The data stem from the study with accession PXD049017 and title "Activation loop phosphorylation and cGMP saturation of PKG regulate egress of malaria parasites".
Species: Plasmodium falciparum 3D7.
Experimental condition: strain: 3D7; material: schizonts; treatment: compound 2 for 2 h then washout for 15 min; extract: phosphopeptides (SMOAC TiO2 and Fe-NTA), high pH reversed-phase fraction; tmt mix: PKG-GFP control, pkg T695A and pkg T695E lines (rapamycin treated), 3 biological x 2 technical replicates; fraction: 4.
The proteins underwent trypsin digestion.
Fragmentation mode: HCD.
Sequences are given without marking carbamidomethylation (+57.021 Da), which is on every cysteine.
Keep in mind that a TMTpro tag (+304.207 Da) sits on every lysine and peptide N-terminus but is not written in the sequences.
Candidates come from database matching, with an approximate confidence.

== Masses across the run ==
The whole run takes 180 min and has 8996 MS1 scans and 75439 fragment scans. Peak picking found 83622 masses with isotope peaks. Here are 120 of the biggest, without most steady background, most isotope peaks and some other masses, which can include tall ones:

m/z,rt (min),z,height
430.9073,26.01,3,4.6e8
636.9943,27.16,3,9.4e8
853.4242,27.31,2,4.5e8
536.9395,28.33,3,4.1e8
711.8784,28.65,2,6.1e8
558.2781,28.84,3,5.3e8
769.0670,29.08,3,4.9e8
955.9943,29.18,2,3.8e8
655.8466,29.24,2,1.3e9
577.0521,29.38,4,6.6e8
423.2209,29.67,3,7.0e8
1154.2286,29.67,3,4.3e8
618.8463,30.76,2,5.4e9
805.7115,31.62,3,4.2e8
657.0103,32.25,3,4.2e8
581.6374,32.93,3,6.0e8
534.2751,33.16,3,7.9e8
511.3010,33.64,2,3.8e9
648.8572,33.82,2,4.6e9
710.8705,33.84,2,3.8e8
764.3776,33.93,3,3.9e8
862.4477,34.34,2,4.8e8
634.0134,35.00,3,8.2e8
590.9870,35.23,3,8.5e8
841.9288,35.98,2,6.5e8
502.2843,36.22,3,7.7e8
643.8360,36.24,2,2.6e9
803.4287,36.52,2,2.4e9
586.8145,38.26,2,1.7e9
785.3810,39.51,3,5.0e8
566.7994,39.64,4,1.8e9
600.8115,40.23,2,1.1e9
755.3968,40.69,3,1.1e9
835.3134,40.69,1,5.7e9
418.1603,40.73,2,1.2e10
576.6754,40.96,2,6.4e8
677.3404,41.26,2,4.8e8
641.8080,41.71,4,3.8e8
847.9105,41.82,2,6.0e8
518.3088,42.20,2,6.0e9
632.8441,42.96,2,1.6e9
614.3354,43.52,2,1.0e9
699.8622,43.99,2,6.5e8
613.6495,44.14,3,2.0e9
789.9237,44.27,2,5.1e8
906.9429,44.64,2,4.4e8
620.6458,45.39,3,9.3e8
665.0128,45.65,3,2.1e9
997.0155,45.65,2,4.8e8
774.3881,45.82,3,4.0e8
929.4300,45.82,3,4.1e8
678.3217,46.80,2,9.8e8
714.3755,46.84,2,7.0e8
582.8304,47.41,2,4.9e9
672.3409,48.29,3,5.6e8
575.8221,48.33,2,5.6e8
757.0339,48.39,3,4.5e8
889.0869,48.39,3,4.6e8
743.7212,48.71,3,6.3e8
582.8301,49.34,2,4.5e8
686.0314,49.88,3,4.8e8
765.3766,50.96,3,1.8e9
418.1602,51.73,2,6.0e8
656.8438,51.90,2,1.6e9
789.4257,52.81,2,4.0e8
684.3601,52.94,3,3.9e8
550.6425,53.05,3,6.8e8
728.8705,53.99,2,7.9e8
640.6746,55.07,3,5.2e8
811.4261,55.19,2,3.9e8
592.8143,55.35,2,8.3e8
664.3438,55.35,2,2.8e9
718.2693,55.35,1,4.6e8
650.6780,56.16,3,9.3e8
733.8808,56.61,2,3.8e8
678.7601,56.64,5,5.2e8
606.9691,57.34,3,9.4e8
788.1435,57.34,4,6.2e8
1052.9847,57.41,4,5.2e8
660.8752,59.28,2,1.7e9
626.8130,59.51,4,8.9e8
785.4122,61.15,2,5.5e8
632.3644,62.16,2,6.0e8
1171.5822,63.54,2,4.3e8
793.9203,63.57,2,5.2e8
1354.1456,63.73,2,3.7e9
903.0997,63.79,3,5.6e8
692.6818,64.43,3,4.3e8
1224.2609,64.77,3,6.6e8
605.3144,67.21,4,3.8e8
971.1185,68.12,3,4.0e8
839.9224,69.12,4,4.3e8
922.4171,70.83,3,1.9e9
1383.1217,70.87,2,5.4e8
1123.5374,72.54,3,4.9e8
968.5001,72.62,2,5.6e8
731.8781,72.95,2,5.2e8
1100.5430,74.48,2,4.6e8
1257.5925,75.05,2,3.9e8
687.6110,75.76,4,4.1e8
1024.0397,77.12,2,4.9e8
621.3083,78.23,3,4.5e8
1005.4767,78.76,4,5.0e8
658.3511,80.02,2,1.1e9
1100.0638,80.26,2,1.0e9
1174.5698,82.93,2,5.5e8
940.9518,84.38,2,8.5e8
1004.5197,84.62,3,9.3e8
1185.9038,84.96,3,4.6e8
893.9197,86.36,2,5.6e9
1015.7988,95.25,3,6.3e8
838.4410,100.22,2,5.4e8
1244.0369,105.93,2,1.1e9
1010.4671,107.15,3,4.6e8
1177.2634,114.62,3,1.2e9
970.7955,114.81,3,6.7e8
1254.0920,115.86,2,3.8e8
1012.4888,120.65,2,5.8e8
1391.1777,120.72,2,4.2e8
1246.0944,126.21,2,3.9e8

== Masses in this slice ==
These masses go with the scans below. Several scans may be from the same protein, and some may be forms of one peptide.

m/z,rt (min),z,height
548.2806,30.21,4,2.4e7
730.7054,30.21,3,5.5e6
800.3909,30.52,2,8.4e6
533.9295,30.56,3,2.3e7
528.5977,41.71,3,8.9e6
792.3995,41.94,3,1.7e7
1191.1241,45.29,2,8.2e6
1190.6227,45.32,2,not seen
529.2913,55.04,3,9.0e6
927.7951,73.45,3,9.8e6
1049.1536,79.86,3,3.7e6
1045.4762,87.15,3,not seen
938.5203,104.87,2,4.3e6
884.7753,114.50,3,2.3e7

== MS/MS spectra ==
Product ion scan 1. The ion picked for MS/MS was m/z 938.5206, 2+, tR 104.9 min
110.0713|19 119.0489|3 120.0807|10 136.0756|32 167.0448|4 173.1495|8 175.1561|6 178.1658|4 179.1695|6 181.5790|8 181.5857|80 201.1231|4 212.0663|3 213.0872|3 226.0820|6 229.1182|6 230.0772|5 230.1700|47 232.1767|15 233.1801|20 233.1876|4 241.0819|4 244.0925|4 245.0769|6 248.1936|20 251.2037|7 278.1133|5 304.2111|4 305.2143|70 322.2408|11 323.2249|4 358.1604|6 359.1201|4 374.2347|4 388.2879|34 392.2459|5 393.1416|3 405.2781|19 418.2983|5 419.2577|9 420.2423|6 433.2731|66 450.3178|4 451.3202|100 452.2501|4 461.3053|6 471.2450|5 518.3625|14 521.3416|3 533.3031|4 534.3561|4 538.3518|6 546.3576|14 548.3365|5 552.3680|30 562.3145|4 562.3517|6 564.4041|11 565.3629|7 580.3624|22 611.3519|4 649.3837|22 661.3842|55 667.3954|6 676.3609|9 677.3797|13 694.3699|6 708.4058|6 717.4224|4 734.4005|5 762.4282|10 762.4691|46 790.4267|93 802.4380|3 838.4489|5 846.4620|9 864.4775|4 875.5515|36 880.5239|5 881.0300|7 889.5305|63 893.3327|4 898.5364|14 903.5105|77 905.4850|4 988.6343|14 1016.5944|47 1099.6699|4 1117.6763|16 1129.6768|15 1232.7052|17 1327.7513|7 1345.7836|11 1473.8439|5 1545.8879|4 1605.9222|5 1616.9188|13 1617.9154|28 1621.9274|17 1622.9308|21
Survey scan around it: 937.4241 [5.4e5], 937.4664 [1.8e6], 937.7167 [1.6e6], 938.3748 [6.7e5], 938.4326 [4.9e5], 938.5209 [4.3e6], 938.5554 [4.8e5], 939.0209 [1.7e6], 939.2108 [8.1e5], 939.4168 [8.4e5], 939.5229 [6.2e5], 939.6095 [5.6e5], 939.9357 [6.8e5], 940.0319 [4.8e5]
Marked peaks:
- y1 +K, 451.3202
- y2 +E, 580.3624
- b1 +Q, 433.2731
- b2 +I, 546.3576
- b3 +D, 661.3842
- b4 +E, 790.4267
- b5 +I, 903.5105
- b6 +I, 1016.5944
- b7 +I, 1129.6768
- y2-18, 562.3517
- y3-98, 649.3837
- y4-98, 762.4691
- y5-98, 875.5515
- y6-98, 988.6343
- y7-98, 1117.6763
- y8-98, 1232.7052
- y9-98, 1345.7836
- b9-98, 1327.7513
- a1, 405.2781
- a2, 518.3625
- a4, 762.4282
- parent-98^2, 889.5305
- ID-28 internal, 201.1231
- ID internal, 229.1182
- DE internal, 245.0769
- IDE internal, 358.1604
- IDEI internal, 471.2450
- cleaved tag, 305.2143
Best hit: QIDEIIIS(ph)EK
Probability correct: 99%
From: Bromodomain protein, putative (PF3D7_0110500, Q8I240)

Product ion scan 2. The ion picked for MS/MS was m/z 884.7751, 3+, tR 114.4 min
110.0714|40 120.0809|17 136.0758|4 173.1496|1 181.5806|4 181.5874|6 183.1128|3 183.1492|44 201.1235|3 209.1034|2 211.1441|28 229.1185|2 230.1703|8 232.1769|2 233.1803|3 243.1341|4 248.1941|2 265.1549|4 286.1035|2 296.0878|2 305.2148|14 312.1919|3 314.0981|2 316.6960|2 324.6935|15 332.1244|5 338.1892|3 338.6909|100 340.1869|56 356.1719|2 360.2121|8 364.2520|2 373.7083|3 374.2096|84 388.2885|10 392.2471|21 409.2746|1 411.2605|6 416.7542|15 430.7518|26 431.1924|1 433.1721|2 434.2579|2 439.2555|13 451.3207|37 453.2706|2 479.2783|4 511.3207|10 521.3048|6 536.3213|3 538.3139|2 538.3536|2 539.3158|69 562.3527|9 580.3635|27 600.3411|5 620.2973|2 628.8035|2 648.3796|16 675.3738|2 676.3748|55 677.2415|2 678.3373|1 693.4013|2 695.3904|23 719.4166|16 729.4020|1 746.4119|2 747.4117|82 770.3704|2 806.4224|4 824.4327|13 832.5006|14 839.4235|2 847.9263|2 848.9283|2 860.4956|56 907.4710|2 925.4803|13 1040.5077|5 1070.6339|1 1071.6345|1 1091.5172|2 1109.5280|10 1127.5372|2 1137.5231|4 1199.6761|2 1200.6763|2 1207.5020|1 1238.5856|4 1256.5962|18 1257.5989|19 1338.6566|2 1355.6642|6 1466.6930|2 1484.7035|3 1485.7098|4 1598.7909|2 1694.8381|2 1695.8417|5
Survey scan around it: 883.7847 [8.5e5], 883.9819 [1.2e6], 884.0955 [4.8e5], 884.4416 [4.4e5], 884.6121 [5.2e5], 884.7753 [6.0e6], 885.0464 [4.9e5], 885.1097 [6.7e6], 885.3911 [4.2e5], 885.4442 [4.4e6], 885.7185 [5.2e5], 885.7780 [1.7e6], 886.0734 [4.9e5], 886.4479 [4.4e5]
Marked peaks:
- y1 +K, 451.3207
- y2 +E, 580.3635
- y3 +D, 695.3904
- y4 +E, 824.4327
- y5 +T, 925.4803
- y6 +D, 1040.5077
- y7 +S(ph), 1207.5020
- b1 +S, 392.2471
- b2 +F, 539.3158
- b3 +H, 676.3748
- b3^2, 338.6909
- b4 +A, 747.4117
- b4^2, 374.2096
- b5 +I, 860.4956
- b5^2, 430.7518
- b6^2 +P, 479.2783
- b7 +I, 1070.6339
- b8 +E, 1199.6761
- b8^2, 600.3411
- y2-18, 562.3527
- y4-18, 806.4224
- y5-18, 907.4710
- y7-98, 1109.5280
- y8-98, 1256.5962
- y8-98^2, 628.8035
- y9-98, 1355.6642
- y9-98^2, 678.3373
- y10-98, 1484.7035
- y12-98, 1694.8381
- y12-98^2, 847.9263
- b2-18, 521.3048
- b4-18, 729.4020
- a1, 364.2520
- a2, 511.3207
- a3, 648.3796
- a4, 719.4166
- a5, 832.5006
- IP-28 internal, 183.1492
- EV-28 internal, 201.1235
- HA internal, 209.1034
- IP internal, 211.1441
- EV internal, 229.1185
- IE internal, 243.1341
- PIE internal, 340.1869
- FHA internal, 356.1719
- PIEV internal, 439.2555
- IPIE internal, 453.2706
- Imm-H, 110.0714
- Imm-F, 120.0809
- cleaved tag, 305.2148
- b7 iso1, 1071.6345
- b8 iso1, 1200.6763
- y8-98 iso1, 1257.5989
- y10-98 iso1, 1485.7098
- y12-98 iso1, 1695.8417
Best hit: SFHAIPIEVFS(ph)DTEDEK
Probability correct: 99%
From: U3 small nucleolar RNA-associated protein 21, putative (PF3D7_1357700, A0A5K1K903)

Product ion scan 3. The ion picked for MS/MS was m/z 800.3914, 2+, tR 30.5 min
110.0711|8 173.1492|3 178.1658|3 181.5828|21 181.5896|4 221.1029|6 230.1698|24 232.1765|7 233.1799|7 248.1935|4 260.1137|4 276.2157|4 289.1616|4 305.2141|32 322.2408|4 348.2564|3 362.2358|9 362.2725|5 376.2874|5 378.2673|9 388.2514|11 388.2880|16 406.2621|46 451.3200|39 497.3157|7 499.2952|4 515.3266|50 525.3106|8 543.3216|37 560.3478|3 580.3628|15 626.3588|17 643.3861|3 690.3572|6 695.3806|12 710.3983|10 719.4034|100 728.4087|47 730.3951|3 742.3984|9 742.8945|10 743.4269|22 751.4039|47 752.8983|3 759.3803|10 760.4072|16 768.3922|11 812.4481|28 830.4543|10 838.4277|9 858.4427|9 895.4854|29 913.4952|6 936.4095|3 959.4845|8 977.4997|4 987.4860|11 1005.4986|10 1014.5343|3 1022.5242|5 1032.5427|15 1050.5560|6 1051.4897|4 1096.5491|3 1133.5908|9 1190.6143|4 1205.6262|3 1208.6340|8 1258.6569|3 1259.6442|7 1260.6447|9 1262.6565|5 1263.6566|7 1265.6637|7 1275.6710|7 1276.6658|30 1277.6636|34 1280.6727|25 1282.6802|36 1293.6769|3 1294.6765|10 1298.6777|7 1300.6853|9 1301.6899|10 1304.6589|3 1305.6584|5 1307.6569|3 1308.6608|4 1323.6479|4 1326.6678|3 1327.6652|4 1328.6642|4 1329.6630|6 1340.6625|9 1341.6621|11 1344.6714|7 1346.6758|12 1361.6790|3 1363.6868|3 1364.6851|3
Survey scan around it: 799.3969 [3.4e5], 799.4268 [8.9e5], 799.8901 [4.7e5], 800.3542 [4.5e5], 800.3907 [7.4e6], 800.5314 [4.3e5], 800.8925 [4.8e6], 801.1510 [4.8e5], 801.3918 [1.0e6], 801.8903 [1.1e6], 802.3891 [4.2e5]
Marked peaks:
- y1 +K, 451.3200
- y2 +E, 580.3628
- y3 +Y, 743.4269
- b1 +T, 406.2621
- b2 +H, 543.3216
- b3 +M(ox), 690.3572
- y4-98, 812.4481
- y5-98, 959.4845
- y6-98, 1096.5491
- b2-18, 525.3106
- b3-64, 626.3588
- b4-98, 759.3803
- b6-98, 1051.4897
- a1, 378.2673
- a2, 515.3266
- parent-98^2, 751.4039
- parent-64^2, 768.3922
- Imm-H, 110.0711
- cleaved tag, 305.2141
Best hit: THM(ox)S(ph)YEK
Probability correct: 99%
From: Bromodomain protein, putative (PF3D7_0110500, Q8I240)

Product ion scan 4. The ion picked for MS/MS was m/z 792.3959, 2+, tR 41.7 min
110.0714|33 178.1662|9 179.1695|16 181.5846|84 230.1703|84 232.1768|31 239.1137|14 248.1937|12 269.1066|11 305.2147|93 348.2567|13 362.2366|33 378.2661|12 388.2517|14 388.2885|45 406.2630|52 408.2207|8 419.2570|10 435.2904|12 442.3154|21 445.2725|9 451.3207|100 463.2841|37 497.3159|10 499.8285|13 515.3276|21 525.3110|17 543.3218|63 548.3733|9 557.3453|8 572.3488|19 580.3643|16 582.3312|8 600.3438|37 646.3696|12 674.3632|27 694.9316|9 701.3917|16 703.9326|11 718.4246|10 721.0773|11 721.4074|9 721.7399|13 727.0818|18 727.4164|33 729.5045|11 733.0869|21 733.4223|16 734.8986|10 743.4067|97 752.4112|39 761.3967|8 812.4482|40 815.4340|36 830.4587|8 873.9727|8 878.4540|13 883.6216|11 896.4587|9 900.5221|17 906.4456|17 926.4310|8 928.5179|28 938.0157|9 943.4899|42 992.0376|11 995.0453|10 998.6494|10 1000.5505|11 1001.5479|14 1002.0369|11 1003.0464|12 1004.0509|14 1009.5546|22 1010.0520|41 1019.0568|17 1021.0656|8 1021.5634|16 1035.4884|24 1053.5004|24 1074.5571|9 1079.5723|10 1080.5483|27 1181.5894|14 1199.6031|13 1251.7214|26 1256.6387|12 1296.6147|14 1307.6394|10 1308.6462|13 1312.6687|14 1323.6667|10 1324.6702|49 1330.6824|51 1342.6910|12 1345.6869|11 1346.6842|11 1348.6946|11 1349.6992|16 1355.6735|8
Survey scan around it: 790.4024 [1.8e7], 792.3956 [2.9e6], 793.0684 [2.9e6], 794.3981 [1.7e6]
Compared with scan 3, the neutral mass is about 15.99 Da lighter. Shared peaks include that scan's b1, b2, y1 and y2. Shifted by that mass: that scan's b3 to 674.3632.
Marked peaks:
- y1 +K, 451.3207
- y2 +E, 580.3643
- b1 +T, 406.2630
- b2 +H, 543.3218
- b3 +M, 674.3632
- y4-98, 812.4482
- y5-98, 943.4899
- y6-98, 1080.5483
- b2-18, 525.3110
- b5-98, 906.4456
- b6-98, 1035.4884
- a1, 378.2661
- a2, 515.3276
- a3, 646.3696
- parent-98^2, 743.4067
- Imm-H, 110.0714
- cleaved tag, 305.2147
Best hit: THMS(ph)YEK
Probability correct: 99%
From: Bromodomain protein, putative (PF3D7_0110500, Q8I240)

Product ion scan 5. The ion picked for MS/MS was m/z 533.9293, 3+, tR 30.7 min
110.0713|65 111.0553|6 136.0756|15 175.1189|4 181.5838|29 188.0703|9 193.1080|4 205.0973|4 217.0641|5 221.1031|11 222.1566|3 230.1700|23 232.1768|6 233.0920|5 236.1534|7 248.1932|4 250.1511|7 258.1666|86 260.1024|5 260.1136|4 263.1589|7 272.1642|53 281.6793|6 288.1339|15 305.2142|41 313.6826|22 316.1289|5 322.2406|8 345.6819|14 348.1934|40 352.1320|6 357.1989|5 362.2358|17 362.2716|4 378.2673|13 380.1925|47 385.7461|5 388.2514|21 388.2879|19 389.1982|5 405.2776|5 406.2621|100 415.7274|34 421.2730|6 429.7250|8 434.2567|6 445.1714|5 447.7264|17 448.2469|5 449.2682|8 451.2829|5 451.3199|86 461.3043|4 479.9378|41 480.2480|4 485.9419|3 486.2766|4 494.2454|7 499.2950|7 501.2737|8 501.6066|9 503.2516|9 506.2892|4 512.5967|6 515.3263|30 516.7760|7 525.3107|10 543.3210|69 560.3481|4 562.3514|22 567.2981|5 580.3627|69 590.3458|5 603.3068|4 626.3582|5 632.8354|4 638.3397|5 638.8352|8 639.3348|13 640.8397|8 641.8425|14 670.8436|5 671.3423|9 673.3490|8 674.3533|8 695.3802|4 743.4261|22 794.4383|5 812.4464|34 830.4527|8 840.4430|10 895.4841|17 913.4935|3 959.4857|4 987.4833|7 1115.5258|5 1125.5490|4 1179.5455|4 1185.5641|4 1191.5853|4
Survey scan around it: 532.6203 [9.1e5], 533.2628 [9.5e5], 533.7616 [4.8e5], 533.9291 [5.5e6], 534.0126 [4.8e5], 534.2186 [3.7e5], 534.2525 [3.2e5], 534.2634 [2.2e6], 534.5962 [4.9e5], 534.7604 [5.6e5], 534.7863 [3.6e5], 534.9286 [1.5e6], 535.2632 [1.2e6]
The same neutral mass as scan 3, in a different charge state and at about the same time. Shared peaks include scan 3's b1, b2, y1, y2 and y3.
Marked peaks:
- y1 +K, 451.3199
- y2 +E, 580.3627
- y3 +Y, 743.4261
- b1 +T, 406.2621
- b2 +H, 543.3210
- b2^2, 272.1642
- b3^2 +M(ox), 345.6819
- y2-18, 562.3514
- y2-18^2, 281.6793
- y4-98, 812.4464
- y5-98, 959.4857
- y5-98^2, 480.2480
- b2-18, 525.3107
- b2-18^2, 263.1589
- b3-64, 626.3582
- b4-98^2, 380.1925
- a1, 378.2673
- a2, 515.3263
- parent-98^3, 501.2737
- parent-64^3, 512.5967
- Imm-H, 110.0713
- Imm-Y, 136.0756
- cleaved tag, 305.2142
- parent-98^3 iso1, 501.6066
Best hit: THM(ox)S(ph)YEK
Probability correct: 99%
From: Bromodomain protein, putative (PF3D7_0110500, Q8I240)

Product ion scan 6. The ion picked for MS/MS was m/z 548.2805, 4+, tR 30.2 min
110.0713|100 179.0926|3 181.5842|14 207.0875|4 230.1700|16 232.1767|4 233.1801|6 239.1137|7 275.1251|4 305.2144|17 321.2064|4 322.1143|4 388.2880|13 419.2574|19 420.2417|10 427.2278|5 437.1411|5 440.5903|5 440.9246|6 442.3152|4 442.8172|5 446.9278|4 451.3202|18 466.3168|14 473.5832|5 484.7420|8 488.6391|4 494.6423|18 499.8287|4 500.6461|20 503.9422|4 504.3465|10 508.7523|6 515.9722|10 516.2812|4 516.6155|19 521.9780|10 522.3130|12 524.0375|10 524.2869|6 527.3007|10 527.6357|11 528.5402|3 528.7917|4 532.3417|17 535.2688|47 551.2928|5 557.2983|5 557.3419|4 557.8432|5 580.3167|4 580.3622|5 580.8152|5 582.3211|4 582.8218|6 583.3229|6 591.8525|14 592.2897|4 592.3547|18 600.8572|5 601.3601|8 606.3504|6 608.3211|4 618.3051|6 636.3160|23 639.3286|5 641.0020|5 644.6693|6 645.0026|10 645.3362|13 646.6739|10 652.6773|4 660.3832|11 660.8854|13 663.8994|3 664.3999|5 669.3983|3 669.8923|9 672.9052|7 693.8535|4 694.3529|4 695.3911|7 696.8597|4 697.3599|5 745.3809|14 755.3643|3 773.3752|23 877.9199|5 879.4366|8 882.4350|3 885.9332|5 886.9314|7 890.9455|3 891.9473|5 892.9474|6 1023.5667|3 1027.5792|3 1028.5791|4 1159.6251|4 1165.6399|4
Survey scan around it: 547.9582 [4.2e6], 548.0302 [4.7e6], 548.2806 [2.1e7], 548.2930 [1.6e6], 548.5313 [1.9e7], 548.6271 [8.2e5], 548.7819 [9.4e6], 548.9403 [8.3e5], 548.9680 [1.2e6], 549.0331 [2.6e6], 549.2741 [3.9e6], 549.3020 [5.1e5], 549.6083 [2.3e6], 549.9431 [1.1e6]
Marked peaks:
- y1 +K, 451.3202
- y2^2 +K, 442.3152
- y3^2 +D, 499.8287
- y4^2 +D, 557.3419
- y9^2, 885.9332
- b1 +D, 420.2417
- b2 +D, 535.2688
- b3 +T, 636.3160
- b4 +H, 773.3752
- y5-98^2, 591.8525
- y6-98^2, 660.3832
- b3-18, 618.3051
- b4-18, 755.3643
- a3, 608.3211
- a4, 745.3809
- Imm-H, 110.0713
- cleaved tag, 305.2144
- y4^2 iso1, 557.8432
- y5-98^2 iso1, 592.3547
- y6-98^2 iso1, 660.8854
Best hit: DDTHHS(ph)DDKK
Probability correct: 99%
From: Bromodomain protein, putative (PF3D7_0110500, Q8I240)

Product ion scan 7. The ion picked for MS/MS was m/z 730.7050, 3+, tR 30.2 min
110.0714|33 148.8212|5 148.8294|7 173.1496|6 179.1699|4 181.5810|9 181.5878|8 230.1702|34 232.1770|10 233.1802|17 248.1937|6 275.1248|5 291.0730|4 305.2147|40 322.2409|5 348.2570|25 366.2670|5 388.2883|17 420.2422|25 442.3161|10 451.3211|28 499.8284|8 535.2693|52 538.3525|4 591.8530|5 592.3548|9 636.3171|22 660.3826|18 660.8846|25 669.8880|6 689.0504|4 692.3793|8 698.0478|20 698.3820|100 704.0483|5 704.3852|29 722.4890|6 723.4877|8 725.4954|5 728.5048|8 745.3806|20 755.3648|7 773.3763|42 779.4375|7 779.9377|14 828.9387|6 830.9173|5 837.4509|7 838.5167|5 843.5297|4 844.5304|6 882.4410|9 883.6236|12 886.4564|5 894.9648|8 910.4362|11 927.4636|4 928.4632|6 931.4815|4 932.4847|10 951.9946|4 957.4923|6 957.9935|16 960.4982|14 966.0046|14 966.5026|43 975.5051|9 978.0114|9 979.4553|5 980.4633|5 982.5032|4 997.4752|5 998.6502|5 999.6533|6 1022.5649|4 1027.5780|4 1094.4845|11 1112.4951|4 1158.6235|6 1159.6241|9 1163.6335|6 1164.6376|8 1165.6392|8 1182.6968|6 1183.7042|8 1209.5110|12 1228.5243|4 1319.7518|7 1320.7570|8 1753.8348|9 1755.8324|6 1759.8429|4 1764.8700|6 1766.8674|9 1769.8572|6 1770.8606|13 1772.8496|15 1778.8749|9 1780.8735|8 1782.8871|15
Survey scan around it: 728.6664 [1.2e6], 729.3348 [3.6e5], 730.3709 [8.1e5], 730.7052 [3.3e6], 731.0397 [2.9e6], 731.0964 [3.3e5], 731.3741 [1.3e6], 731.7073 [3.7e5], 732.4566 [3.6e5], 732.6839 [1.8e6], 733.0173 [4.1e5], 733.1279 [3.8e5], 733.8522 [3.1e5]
Same neutral mass as scan 6, at another charge and at about the same time. Recurring here: scan 6's b1, b2, b3, b4, y1, y2^2 and y3^2.
Marked peaks:
- y1 +K, 451.3211
- y2 +K, 883.6236
- y2^2, 442.3161
- y3 +D, 998.6502
- y3^2, 499.8284
- y9, 1770.8606
- b1 +D, 420.2422
- b2 +D, 535.2693
- b3 +T, 636.3171
- b4 +H, 773.3763
- b5 +H, 910.4362
- y5-98, 1182.6968
- y5-98^2, 591.8530
- y6-98, 1319.7518
- y6-98^2, 660.3826
- y8-98^2, 779.4375
- y9-17, 1753.8348
- b4-18, 755.3648
- b6-98, 979.4553
- b7-98, 1094.4845
- b8-98, 1209.5110
- a4, 745.3806
- a5, 882.4410
- parent-98^3, 698.0478
- Imm-H, 110.0714
- cleaved tag, 305.2147
- y6-98^2 iso1, 660.8846
- b6-98 iso1, 980.4633
- y3 iso1, 999.6533
- y5-98 iso1, 1183.7042
- y6-98 iso1, 1320.7570
Best hit: DDTHHS(ph)DDKK
Probability correct: 99%
From: Bromodomain protein, putative (PF3D7_0110500, Q8I240)

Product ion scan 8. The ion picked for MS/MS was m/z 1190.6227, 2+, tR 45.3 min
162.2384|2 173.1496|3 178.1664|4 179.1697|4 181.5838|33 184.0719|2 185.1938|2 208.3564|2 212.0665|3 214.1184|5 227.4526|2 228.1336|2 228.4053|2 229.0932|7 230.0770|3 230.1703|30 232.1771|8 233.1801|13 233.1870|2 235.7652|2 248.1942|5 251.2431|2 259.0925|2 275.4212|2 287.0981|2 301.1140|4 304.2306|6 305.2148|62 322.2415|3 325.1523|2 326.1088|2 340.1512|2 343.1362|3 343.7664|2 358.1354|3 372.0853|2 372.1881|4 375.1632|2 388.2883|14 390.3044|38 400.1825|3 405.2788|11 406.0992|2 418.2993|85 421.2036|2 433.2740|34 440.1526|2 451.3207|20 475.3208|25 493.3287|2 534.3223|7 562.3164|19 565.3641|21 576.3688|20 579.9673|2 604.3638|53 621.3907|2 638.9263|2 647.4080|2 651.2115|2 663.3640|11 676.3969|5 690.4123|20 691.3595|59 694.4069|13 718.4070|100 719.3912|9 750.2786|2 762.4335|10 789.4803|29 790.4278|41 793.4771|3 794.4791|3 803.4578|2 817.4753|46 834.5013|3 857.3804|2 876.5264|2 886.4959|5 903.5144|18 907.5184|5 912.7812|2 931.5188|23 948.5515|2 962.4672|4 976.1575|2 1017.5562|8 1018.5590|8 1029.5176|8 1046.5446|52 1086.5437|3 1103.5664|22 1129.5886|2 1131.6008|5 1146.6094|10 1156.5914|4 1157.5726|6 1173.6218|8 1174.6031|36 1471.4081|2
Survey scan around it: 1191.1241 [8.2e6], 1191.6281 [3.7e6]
Marked peaks:
- y1 +K, 451.3207
- y2 +N, 565.3641
- y3 +E, 694.4069
- y4 +V, 793.4771
- y5 +N, 907.5184
- b1 +Q, 433.2740
- b2 +E, 562.3164
- b3 +E, 691.3595
- b4 +V, 790.4278
- b5 +I, 903.5144
- b6 +N, 1017.5562
- b7 +N, 1131.6008
- y3-18, 676.3969
- a1, 405.2788
- a2, 534.3223
- a3, 663.3640
- a4, 762.4335
- NNN internal, 343.1362
- cleaved tag, 305.2148
- y4 iso1, 794.4791
- b6 iso1, 1018.5590
Best hit: QEEVINNNNNNVENK
Probability correct: 99%
From: Rhoptry associated adhesin (PF3D7_1012200, Q8IJS3)

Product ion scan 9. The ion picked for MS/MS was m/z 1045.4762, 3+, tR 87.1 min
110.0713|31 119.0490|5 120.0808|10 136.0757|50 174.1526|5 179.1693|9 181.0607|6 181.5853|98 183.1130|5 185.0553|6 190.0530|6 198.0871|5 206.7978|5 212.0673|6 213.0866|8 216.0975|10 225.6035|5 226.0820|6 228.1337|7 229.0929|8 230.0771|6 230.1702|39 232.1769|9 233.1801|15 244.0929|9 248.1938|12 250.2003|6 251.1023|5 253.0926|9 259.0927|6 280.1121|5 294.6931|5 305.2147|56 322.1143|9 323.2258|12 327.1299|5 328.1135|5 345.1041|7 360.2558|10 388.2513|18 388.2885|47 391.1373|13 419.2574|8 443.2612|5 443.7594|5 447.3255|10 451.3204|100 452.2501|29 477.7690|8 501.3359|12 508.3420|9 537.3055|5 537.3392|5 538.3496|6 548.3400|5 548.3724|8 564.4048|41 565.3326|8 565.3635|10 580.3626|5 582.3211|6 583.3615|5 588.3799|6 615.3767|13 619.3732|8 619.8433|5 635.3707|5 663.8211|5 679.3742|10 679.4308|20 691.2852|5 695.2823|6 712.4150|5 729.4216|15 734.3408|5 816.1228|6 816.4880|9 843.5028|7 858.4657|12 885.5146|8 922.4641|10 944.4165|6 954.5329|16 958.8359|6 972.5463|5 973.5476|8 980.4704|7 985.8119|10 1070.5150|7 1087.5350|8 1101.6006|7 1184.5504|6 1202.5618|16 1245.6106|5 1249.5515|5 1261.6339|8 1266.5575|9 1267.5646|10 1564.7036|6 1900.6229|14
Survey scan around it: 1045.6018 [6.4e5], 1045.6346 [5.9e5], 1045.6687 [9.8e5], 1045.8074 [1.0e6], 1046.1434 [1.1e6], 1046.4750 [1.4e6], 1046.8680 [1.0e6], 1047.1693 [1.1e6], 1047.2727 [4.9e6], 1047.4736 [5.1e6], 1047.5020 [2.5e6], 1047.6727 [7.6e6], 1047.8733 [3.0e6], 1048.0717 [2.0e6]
Marked peaks:
- y1 +K, 451.3204
- y2 +I, 564.4048
- y3 +D, 679.4308
- y4 +H, 816.4880
- y6 +SS(ph), 1070.5150
- b1 +M(ox), 452.2501
- b2 +I, 565.3326
- b3 +N, 679.3742
- b5 +NE, 922.4641
- b8 +NDD, 1266.5575
- y5-98, 885.5146
- y5-98^2, 443.2612
- y6-98, 972.5463
- b2-64, 501.3359
- b3-64, 615.3767
- b4-64, 729.4216
- b5-64, 858.4657
- b7-64, 1087.5350
- b8-64, 1202.5618
- a2, 537.3392
- NDD internal, 345.1041
- Imm-H, 110.0713
- Imm-F, 120.0808
- Imm-Y, 136.0757
- cleaved tag, 305.2147
- y5-98^2 iso1, 443.7594
- b8 iso1, 1267.5646
Best hit: M(ox)INNENDDYTNICFSS(ph)HDIK
Probability correct: 90%
Could also be: M(ox)INNENDDYTNICFS(ph)SHDIK (10%)
The doubt is over which residue is modified.
From: Bromodomain protein, putative (PF3D7_0110500, Q8I240)

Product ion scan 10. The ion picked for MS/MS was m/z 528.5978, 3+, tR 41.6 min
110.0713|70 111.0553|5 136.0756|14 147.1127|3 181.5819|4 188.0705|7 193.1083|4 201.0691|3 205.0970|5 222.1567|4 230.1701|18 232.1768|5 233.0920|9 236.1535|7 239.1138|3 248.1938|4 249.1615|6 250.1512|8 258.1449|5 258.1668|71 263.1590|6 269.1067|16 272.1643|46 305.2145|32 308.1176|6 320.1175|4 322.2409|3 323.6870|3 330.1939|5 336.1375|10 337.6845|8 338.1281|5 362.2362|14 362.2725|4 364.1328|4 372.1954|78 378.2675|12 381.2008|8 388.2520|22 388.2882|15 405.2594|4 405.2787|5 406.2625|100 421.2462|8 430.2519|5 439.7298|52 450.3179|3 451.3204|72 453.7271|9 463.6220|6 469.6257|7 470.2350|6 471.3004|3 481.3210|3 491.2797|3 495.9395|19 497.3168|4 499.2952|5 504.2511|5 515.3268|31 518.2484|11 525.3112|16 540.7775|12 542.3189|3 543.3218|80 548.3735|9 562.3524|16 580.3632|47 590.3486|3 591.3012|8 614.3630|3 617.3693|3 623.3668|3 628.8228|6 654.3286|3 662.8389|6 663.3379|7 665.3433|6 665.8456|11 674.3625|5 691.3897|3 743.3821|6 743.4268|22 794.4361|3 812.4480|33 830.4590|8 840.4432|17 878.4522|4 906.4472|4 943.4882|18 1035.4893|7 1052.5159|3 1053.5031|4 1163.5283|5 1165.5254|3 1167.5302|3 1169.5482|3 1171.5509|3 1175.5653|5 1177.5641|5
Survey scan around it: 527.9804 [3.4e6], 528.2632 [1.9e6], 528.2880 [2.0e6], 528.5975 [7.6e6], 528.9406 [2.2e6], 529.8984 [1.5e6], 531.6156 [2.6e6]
Same neutral mass as scan 4, at another charge and at about the same time. Recurring here: that scan's b1, b2, b3, y1 and y2.
Marked peaks:
- y1 +K, 451.3204
- y2 +E, 580.3632
- y3 +Y, 743.4268
- b1 +T, 406.2625
- b2 +H, 543.3218
- b2^2, 272.1643
- b3 +M, 674.3625
- b3^2, 337.6845
- y2-18, 562.3524
- y4-98, 812.4480
- y5-98, 943.4882
- y6-98^2, 540.7775
- b2-18, 525.3112
- b2-18^2, 263.1590
- b4-98, 743.3821
- b4-98^2, 372.1954
- b5-98, 906.4472
- b5-98^2, 453.7271
- b6-98, 1035.4893
- b6-98^2, 518.2484
- a1, 378.2675
- a2, 515.3268
- parent-98^3, 495.9395
- HM internal, 269.1067
- Imm-H, 110.0713
- Imm-Y, 136.0756
- cleaved tag, 305.2145
Best hit: THMS(ph)YEK
Probability correct: 99%
From: Bromodomain protein, putative (PF3D7_0110500, Q8I240)

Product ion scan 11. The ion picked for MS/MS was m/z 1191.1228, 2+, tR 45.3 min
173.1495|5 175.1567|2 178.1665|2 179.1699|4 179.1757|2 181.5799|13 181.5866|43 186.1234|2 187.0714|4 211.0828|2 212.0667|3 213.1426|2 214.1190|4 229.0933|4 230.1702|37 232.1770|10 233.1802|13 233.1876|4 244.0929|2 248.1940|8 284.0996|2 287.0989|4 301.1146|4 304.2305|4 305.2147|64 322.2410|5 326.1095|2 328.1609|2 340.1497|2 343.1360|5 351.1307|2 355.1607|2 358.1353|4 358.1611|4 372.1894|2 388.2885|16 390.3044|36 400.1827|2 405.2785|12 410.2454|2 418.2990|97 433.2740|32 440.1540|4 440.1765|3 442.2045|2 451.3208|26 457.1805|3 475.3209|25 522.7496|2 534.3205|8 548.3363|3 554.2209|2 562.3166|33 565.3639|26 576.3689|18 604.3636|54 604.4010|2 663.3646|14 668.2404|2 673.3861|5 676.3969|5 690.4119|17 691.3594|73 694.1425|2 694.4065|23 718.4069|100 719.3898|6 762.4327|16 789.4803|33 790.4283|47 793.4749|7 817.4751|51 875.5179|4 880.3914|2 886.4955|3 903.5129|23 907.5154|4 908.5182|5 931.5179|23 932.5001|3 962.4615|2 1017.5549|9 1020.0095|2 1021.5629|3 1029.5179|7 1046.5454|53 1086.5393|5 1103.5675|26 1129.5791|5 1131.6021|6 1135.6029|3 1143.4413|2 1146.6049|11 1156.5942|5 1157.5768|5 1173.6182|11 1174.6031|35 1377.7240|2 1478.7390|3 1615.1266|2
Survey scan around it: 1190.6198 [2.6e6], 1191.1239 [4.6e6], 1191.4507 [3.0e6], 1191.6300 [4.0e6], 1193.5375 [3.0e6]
Marked peaks:
- y1 +K, 451.3208
- y2 +N, 565.3639
- y3 +E, 694.4065
- y4 +V, 793.4749
- y5 +N, 907.5154
- y6 +N, 1021.5629
- y7 +N, 1135.6029
- b1 +Q, 433.2740
- b2 +E, 562.3166
- b3 +E, 691.3594
- b4 +V, 790.4283
- b5 +I, 903.5129
- b6 +N, 1017.5549
- b7 +N, 1131.6021
- y2-17, 548.3363
- y3-18, 676.3969
- a1, 405.2785
- a2, 534.3205
- a3, 663.3646
- a4, 762.4327
- a5, 875.5179
- NNV internal, 328.1609
- EEV-18 internal, 340.1497
- NNN internal, 343.1360
- EEV internal, 358.1611
- NNNV internal, 442.2045
- NNNN internal, 457.1805
- cleaved tag, 305.2147
- y5 iso1, 908.5182
Best hit: QEEVINNNNNNVENK with an M+1 precursor
Probability correct: 98%
From: Rhoptry associated adhesin (PF3D7_1012200, Q8IJS3)

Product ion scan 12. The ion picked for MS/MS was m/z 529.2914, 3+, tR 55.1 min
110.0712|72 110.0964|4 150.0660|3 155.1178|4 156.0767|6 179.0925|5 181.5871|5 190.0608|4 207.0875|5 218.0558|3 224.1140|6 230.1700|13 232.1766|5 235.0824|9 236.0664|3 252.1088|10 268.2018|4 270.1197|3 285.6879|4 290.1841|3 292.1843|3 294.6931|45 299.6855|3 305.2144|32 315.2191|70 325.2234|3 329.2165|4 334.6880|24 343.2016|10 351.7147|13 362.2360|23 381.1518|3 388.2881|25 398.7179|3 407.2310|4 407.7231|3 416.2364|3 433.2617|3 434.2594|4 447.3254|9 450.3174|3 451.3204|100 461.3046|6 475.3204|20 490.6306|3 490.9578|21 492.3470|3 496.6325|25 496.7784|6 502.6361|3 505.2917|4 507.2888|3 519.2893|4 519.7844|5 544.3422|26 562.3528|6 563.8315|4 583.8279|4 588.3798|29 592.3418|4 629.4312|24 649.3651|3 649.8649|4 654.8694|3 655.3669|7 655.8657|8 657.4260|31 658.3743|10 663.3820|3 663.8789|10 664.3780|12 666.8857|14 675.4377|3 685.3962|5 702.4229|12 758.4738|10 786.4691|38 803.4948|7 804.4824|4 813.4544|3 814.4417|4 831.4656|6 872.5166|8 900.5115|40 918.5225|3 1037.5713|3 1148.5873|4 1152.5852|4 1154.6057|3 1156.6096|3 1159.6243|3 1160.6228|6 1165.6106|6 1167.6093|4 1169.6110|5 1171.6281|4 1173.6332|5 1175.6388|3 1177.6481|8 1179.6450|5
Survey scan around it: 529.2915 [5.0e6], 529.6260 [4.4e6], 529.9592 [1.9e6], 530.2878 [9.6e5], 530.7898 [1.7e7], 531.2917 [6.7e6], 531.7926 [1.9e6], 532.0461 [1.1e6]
Marked peaks:
- y1 +K, 451.3204
- y2 +H, 588.3798
- y2^2, 294.6931
- y3 +N, 702.4229
- y3^2, 351.7147
- y4 +E, 831.4656
- y4^2, 416.2364
- b1 +G, 362.2360
- b2 +L, 475.3204
- y3-17, 685.3962
- y3-17^2, 343.2016
- y4-18, 813.4544
- y4-17, 814.4417
- y4-18^2, 407.2310
- y4-17^2, 407.7231
- y6-98^2, 507.2888
- y7-98^2, 563.8315
- b3-98, 544.3422
- b4-98, 657.4260
- b5-98, 786.4691
- b6-98, 900.5115
- b7-98, 1037.5713
- b7-98^2, 519.2893
- a2, 447.3254
- parent-98^3, 496.6325
- NH-28 internal, 224.1140
- NH internal, 252.1088
- ENH internal, 381.1518
- Imm-H, 110.0712
- cleaved tag, 305.2144
Best hit: GLS(ph)LENHK
Probability correct: 99%
From: Bromodomain protein, putative (PF3D7_0110500, Q8I240)

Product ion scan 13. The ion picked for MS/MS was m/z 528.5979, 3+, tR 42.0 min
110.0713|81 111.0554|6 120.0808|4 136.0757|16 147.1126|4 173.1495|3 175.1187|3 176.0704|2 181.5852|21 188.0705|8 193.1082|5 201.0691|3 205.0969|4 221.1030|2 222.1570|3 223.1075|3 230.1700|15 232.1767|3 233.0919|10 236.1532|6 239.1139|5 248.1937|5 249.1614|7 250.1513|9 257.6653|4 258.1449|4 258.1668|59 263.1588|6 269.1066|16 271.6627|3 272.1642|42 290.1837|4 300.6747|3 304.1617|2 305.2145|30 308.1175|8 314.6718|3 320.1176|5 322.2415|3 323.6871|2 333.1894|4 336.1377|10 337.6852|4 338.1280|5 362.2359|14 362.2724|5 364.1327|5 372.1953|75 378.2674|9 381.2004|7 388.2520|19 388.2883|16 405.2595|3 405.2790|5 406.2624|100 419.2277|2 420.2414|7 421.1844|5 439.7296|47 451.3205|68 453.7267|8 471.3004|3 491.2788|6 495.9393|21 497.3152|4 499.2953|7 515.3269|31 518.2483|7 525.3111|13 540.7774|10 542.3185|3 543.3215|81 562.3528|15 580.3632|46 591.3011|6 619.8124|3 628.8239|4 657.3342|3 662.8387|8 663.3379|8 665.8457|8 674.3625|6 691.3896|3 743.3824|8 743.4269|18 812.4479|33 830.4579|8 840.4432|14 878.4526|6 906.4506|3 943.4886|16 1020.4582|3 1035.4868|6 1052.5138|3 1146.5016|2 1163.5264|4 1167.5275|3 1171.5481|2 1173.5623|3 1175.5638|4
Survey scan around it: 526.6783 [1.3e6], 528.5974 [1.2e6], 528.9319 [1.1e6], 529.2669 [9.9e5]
The same precursor as scan 10 and at about the same time. Recurring here: scan 10's b1, b2, b2^2, b3, b3^2, y1, y2 and y3.
Marked peaks:
- y1 +K, 451.3205
- y2 +E, 580.3632
- y3 +Y, 743.4269
- b1 +T, 406.2624
- b2 +H, 543.3215
- b2^2, 272.1642
- b3 +M, 674.3625
- b3^2, 337.6852
- b4^2 +S(ph), 421.1844
- y2-18, 562.3528
- y4-98, 812.4479
- y5-98, 943.4886
- y6-98^2, 540.7774
- b2-18, 525.3111
- b2-18^2, 263.1588
- b4-98, 743.3824
- b4-98^2, 372.1953
- b5-98, 906.4506
- b5-98^2, 453.7267
- b6-98, 1035.4868
- b6-98^2, 518.2483
- a1, 378.2674
- a2, 515.3269
- parent-98^3, 495.9393
- HM internal, 269.1066
- Imm-H, 110.0713
- Imm-Y, 136.0757
- cleaved tag, 305.2145
Best hit: THMS(ph)YEK
Probability correct: 99%
From: Bromodomain protein, putative (PF3D7_0110500, Q8I240)

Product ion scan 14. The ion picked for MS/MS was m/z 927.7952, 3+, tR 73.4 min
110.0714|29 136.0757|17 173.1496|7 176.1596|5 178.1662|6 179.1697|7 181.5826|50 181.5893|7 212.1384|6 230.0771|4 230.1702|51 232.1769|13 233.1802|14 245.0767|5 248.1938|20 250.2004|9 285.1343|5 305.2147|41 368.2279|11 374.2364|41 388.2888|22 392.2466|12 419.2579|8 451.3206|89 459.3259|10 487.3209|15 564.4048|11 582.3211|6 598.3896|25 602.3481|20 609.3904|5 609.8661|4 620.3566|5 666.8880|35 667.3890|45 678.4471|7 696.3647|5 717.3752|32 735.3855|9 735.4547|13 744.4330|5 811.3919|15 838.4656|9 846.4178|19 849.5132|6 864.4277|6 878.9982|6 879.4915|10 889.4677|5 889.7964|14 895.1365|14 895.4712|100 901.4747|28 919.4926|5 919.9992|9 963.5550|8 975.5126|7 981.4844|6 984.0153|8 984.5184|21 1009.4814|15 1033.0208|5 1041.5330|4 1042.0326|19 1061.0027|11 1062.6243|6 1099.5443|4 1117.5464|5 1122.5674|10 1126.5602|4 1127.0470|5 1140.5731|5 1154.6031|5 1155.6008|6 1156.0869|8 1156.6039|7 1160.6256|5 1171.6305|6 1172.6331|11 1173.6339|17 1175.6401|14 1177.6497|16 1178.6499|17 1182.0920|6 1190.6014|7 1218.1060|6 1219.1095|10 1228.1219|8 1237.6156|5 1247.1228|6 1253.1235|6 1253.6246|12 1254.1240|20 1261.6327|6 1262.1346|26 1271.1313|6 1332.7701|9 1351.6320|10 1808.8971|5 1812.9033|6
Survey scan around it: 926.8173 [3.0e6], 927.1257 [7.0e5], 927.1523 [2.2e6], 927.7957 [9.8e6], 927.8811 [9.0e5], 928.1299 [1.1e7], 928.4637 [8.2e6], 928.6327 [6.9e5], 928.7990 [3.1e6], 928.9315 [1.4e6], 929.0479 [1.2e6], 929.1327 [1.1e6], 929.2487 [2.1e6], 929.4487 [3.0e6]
Marked peaks:
- y1 +K, 451.3206
- y2 +I, 564.4048
- y3 +N, 678.4471
- y5 +NG, 849.5132
- y6 +N, 963.5550
- y7 +V, 1062.6243
- y8^2 +R, 609.8661
- y9 +N, 1332.7701
- y9^2, 666.8880
- y13^2, 919.4926
- y14^2 +E, 984.0153
- y15^2 +D, 1041.5330
- y14-17^2, 975.5126
- y15-17^2, 1033.0208
- b2-98, 487.3209
- b3-98, 602.3481
- b4-98, 717.3752
- b5-98, 846.4178
- b6-98, 1009.4814
- b7-98, 1122.5674
- b9-98, 1351.6320
- b11-98^2, 811.3919
- parent-98^3, 895.1365
- Imm-Y, 136.0757
- cleaved tag, 305.2147
- y9^2 iso1, 667.3890
- y13^2 iso1, 919.9992
Best hit: S(ph)IDDEYINDNRVNNGNIK
Probability correct: 99%
From: U3 small nucleolar RNA-associated protein 21, putative (PF3D7_1357700, A0A5K1K903)

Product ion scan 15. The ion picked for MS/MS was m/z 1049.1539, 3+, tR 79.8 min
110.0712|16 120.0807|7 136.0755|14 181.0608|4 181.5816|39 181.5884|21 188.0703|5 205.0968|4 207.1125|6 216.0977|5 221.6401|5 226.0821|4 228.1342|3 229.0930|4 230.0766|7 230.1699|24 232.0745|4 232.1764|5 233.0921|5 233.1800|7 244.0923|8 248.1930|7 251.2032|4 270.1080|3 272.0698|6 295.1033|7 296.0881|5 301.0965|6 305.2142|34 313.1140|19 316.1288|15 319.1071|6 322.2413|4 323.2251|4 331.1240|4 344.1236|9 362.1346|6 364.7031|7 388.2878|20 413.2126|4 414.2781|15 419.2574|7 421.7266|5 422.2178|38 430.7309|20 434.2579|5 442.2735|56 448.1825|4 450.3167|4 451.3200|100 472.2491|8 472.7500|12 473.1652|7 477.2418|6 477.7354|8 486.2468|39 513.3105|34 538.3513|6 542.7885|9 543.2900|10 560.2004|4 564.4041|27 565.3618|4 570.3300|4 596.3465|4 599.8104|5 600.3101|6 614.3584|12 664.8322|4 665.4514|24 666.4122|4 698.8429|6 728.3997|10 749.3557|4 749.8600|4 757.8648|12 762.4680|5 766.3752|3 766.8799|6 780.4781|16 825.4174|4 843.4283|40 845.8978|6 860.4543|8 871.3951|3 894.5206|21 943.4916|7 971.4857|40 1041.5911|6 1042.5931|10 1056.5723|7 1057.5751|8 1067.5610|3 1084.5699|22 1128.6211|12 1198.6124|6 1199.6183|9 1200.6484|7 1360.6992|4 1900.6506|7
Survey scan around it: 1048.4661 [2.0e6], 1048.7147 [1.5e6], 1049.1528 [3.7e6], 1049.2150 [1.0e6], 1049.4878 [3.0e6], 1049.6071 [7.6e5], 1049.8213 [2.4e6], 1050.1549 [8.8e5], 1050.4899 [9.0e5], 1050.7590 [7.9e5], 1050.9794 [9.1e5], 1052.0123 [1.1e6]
Marked peaks:
- y1 +K, 451.3200
- y2 +L, 564.4041
- y3 +T, 665.4514
- y4 +D, 780.4781
- y5 +N, 894.5206
- y6 +F, 1041.5911
- y7 +S, 1128.6211
- b1 +H, 442.2735
- b1^2, 221.6401
- b2 +A, 513.3105
- b3 +T, 614.3584
- b4 +N, 728.3997
- b4^2, 364.7031
- b5 +D, 843.4283
- b5^2, 422.2178
- b6 +Q, 971.4857
- b6^2, 486.2468
- b7 +I, 1084.5699
- b7^2, 542.7885
- b8 +N, 1198.6124
- b8^2, 599.8104
- y4-18, 762.4680
- b3-18, 596.3465
- b5-18, 825.4174
- b5-18^2, 413.2126
- b6-18^2, 477.2418
- b6-17^2, 477.7354
- b10-98^2, 698.8429
- a1, 414.2781
- a6, 943.4916
- a7, 1056.5723
- TN internal, 216.0977
- IN internal, 228.1342
- ND internal, 230.0766
- CA internal, 232.0745
- DQ internal, 244.0923
- CAS-18 internal, 301.0965
- TND-18 internal, 313.1140
- CAS internal, 319.1071
- TND internal, 331.1240
- Imm-H, 110.0712
- Imm-F, 120.0807
- Imm-Y, 136.0755
- cleaved tag, 305.2142
- b7^2 iso1, 543.2900
- b8^2 iso1, 600.3101
- a7 iso1, 1057.5751
- b8 iso1, 1199.6183
Best hit: HATNDQINES(ph)YECASFNDTLK
Probability correct: 95%
From: Bromodomain protein, putative (PF3D7_0110500, Q8I240)

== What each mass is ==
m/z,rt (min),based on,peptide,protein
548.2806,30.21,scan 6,DDTHHS(ph)DDKK,"Bromodomain protein, putative (Q8I240)"
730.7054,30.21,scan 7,DDTHHS(ph)DDKK,"Bromodomain protein, putative (Q8I240)"
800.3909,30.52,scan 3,THM(ox)S(ph)YEK,"Bromodomain protein, putative (Q8I240)"
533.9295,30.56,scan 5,THM(ox)S(ph)YEK,"Bromodomain protein, putative (Q8I240)"
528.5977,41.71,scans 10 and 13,THMS(ph)YEK,"Bromodomain protein, putative (Q8I240)"
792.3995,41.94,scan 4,THMS(ph)YEK,"Bromodomain protein, putative (Q8I240)"
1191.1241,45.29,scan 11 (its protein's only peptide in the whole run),QEEVINNNNNNVENK with an M+1 precursor,Rhoptry associated adhesin (Q8IJS3) (rests on one peptide)
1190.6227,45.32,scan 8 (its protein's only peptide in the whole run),QEEVINNNNNNVENK,Rhoptry associated adhesin (Q8IJS3) (rests on one peptide)
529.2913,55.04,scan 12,GLS(ph)LENHK,"Bromodomain protein, putative (Q8I240)"
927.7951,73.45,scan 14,S(ph)IDDEYINDNRVNNGNIK,"U3 small nucleolar RNA-associated protein 21, putative (A0A5K1K903)"
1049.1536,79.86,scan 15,HATNDQINES(ph)YECASFNDTLK,"Bromodomain protein, putative (Q8I240)"
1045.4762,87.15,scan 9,M(ox)INNENDDYTNICFSS(ph)HDIK (site uncertain),"Bromodomain protein, putative (Q8I240)"
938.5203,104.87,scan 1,QIDEIIIS(ph)EK,"Bromodomain protein, putative (Q8I240)"
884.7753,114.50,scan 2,SFHAIPIEVFS(ph)DTEDEK,"U3 small nucleolar RNA-associated protein 21, putative (A0A5K1K903)"

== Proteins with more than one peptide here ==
- Scans 1, 3, 4, 5, 6, 7, 9, 10, 12, 13 and 15: 6 peptides of Bromodomain protein, putative (PF3D7_0110500, Q8I240). These scans cover residues 494-503, 730-749, 984-991, 1487-1493, 1498-1507 and 1883-1903 of its 2285 residues.
- Scans 2 and 14: 2 peptides of U3 small nucleolar RNA-associated protein 21, putative (PF3D7_1357700, A0A5K1K903). These scans cover residues 77-94 and 907-923 of its 1218 residues.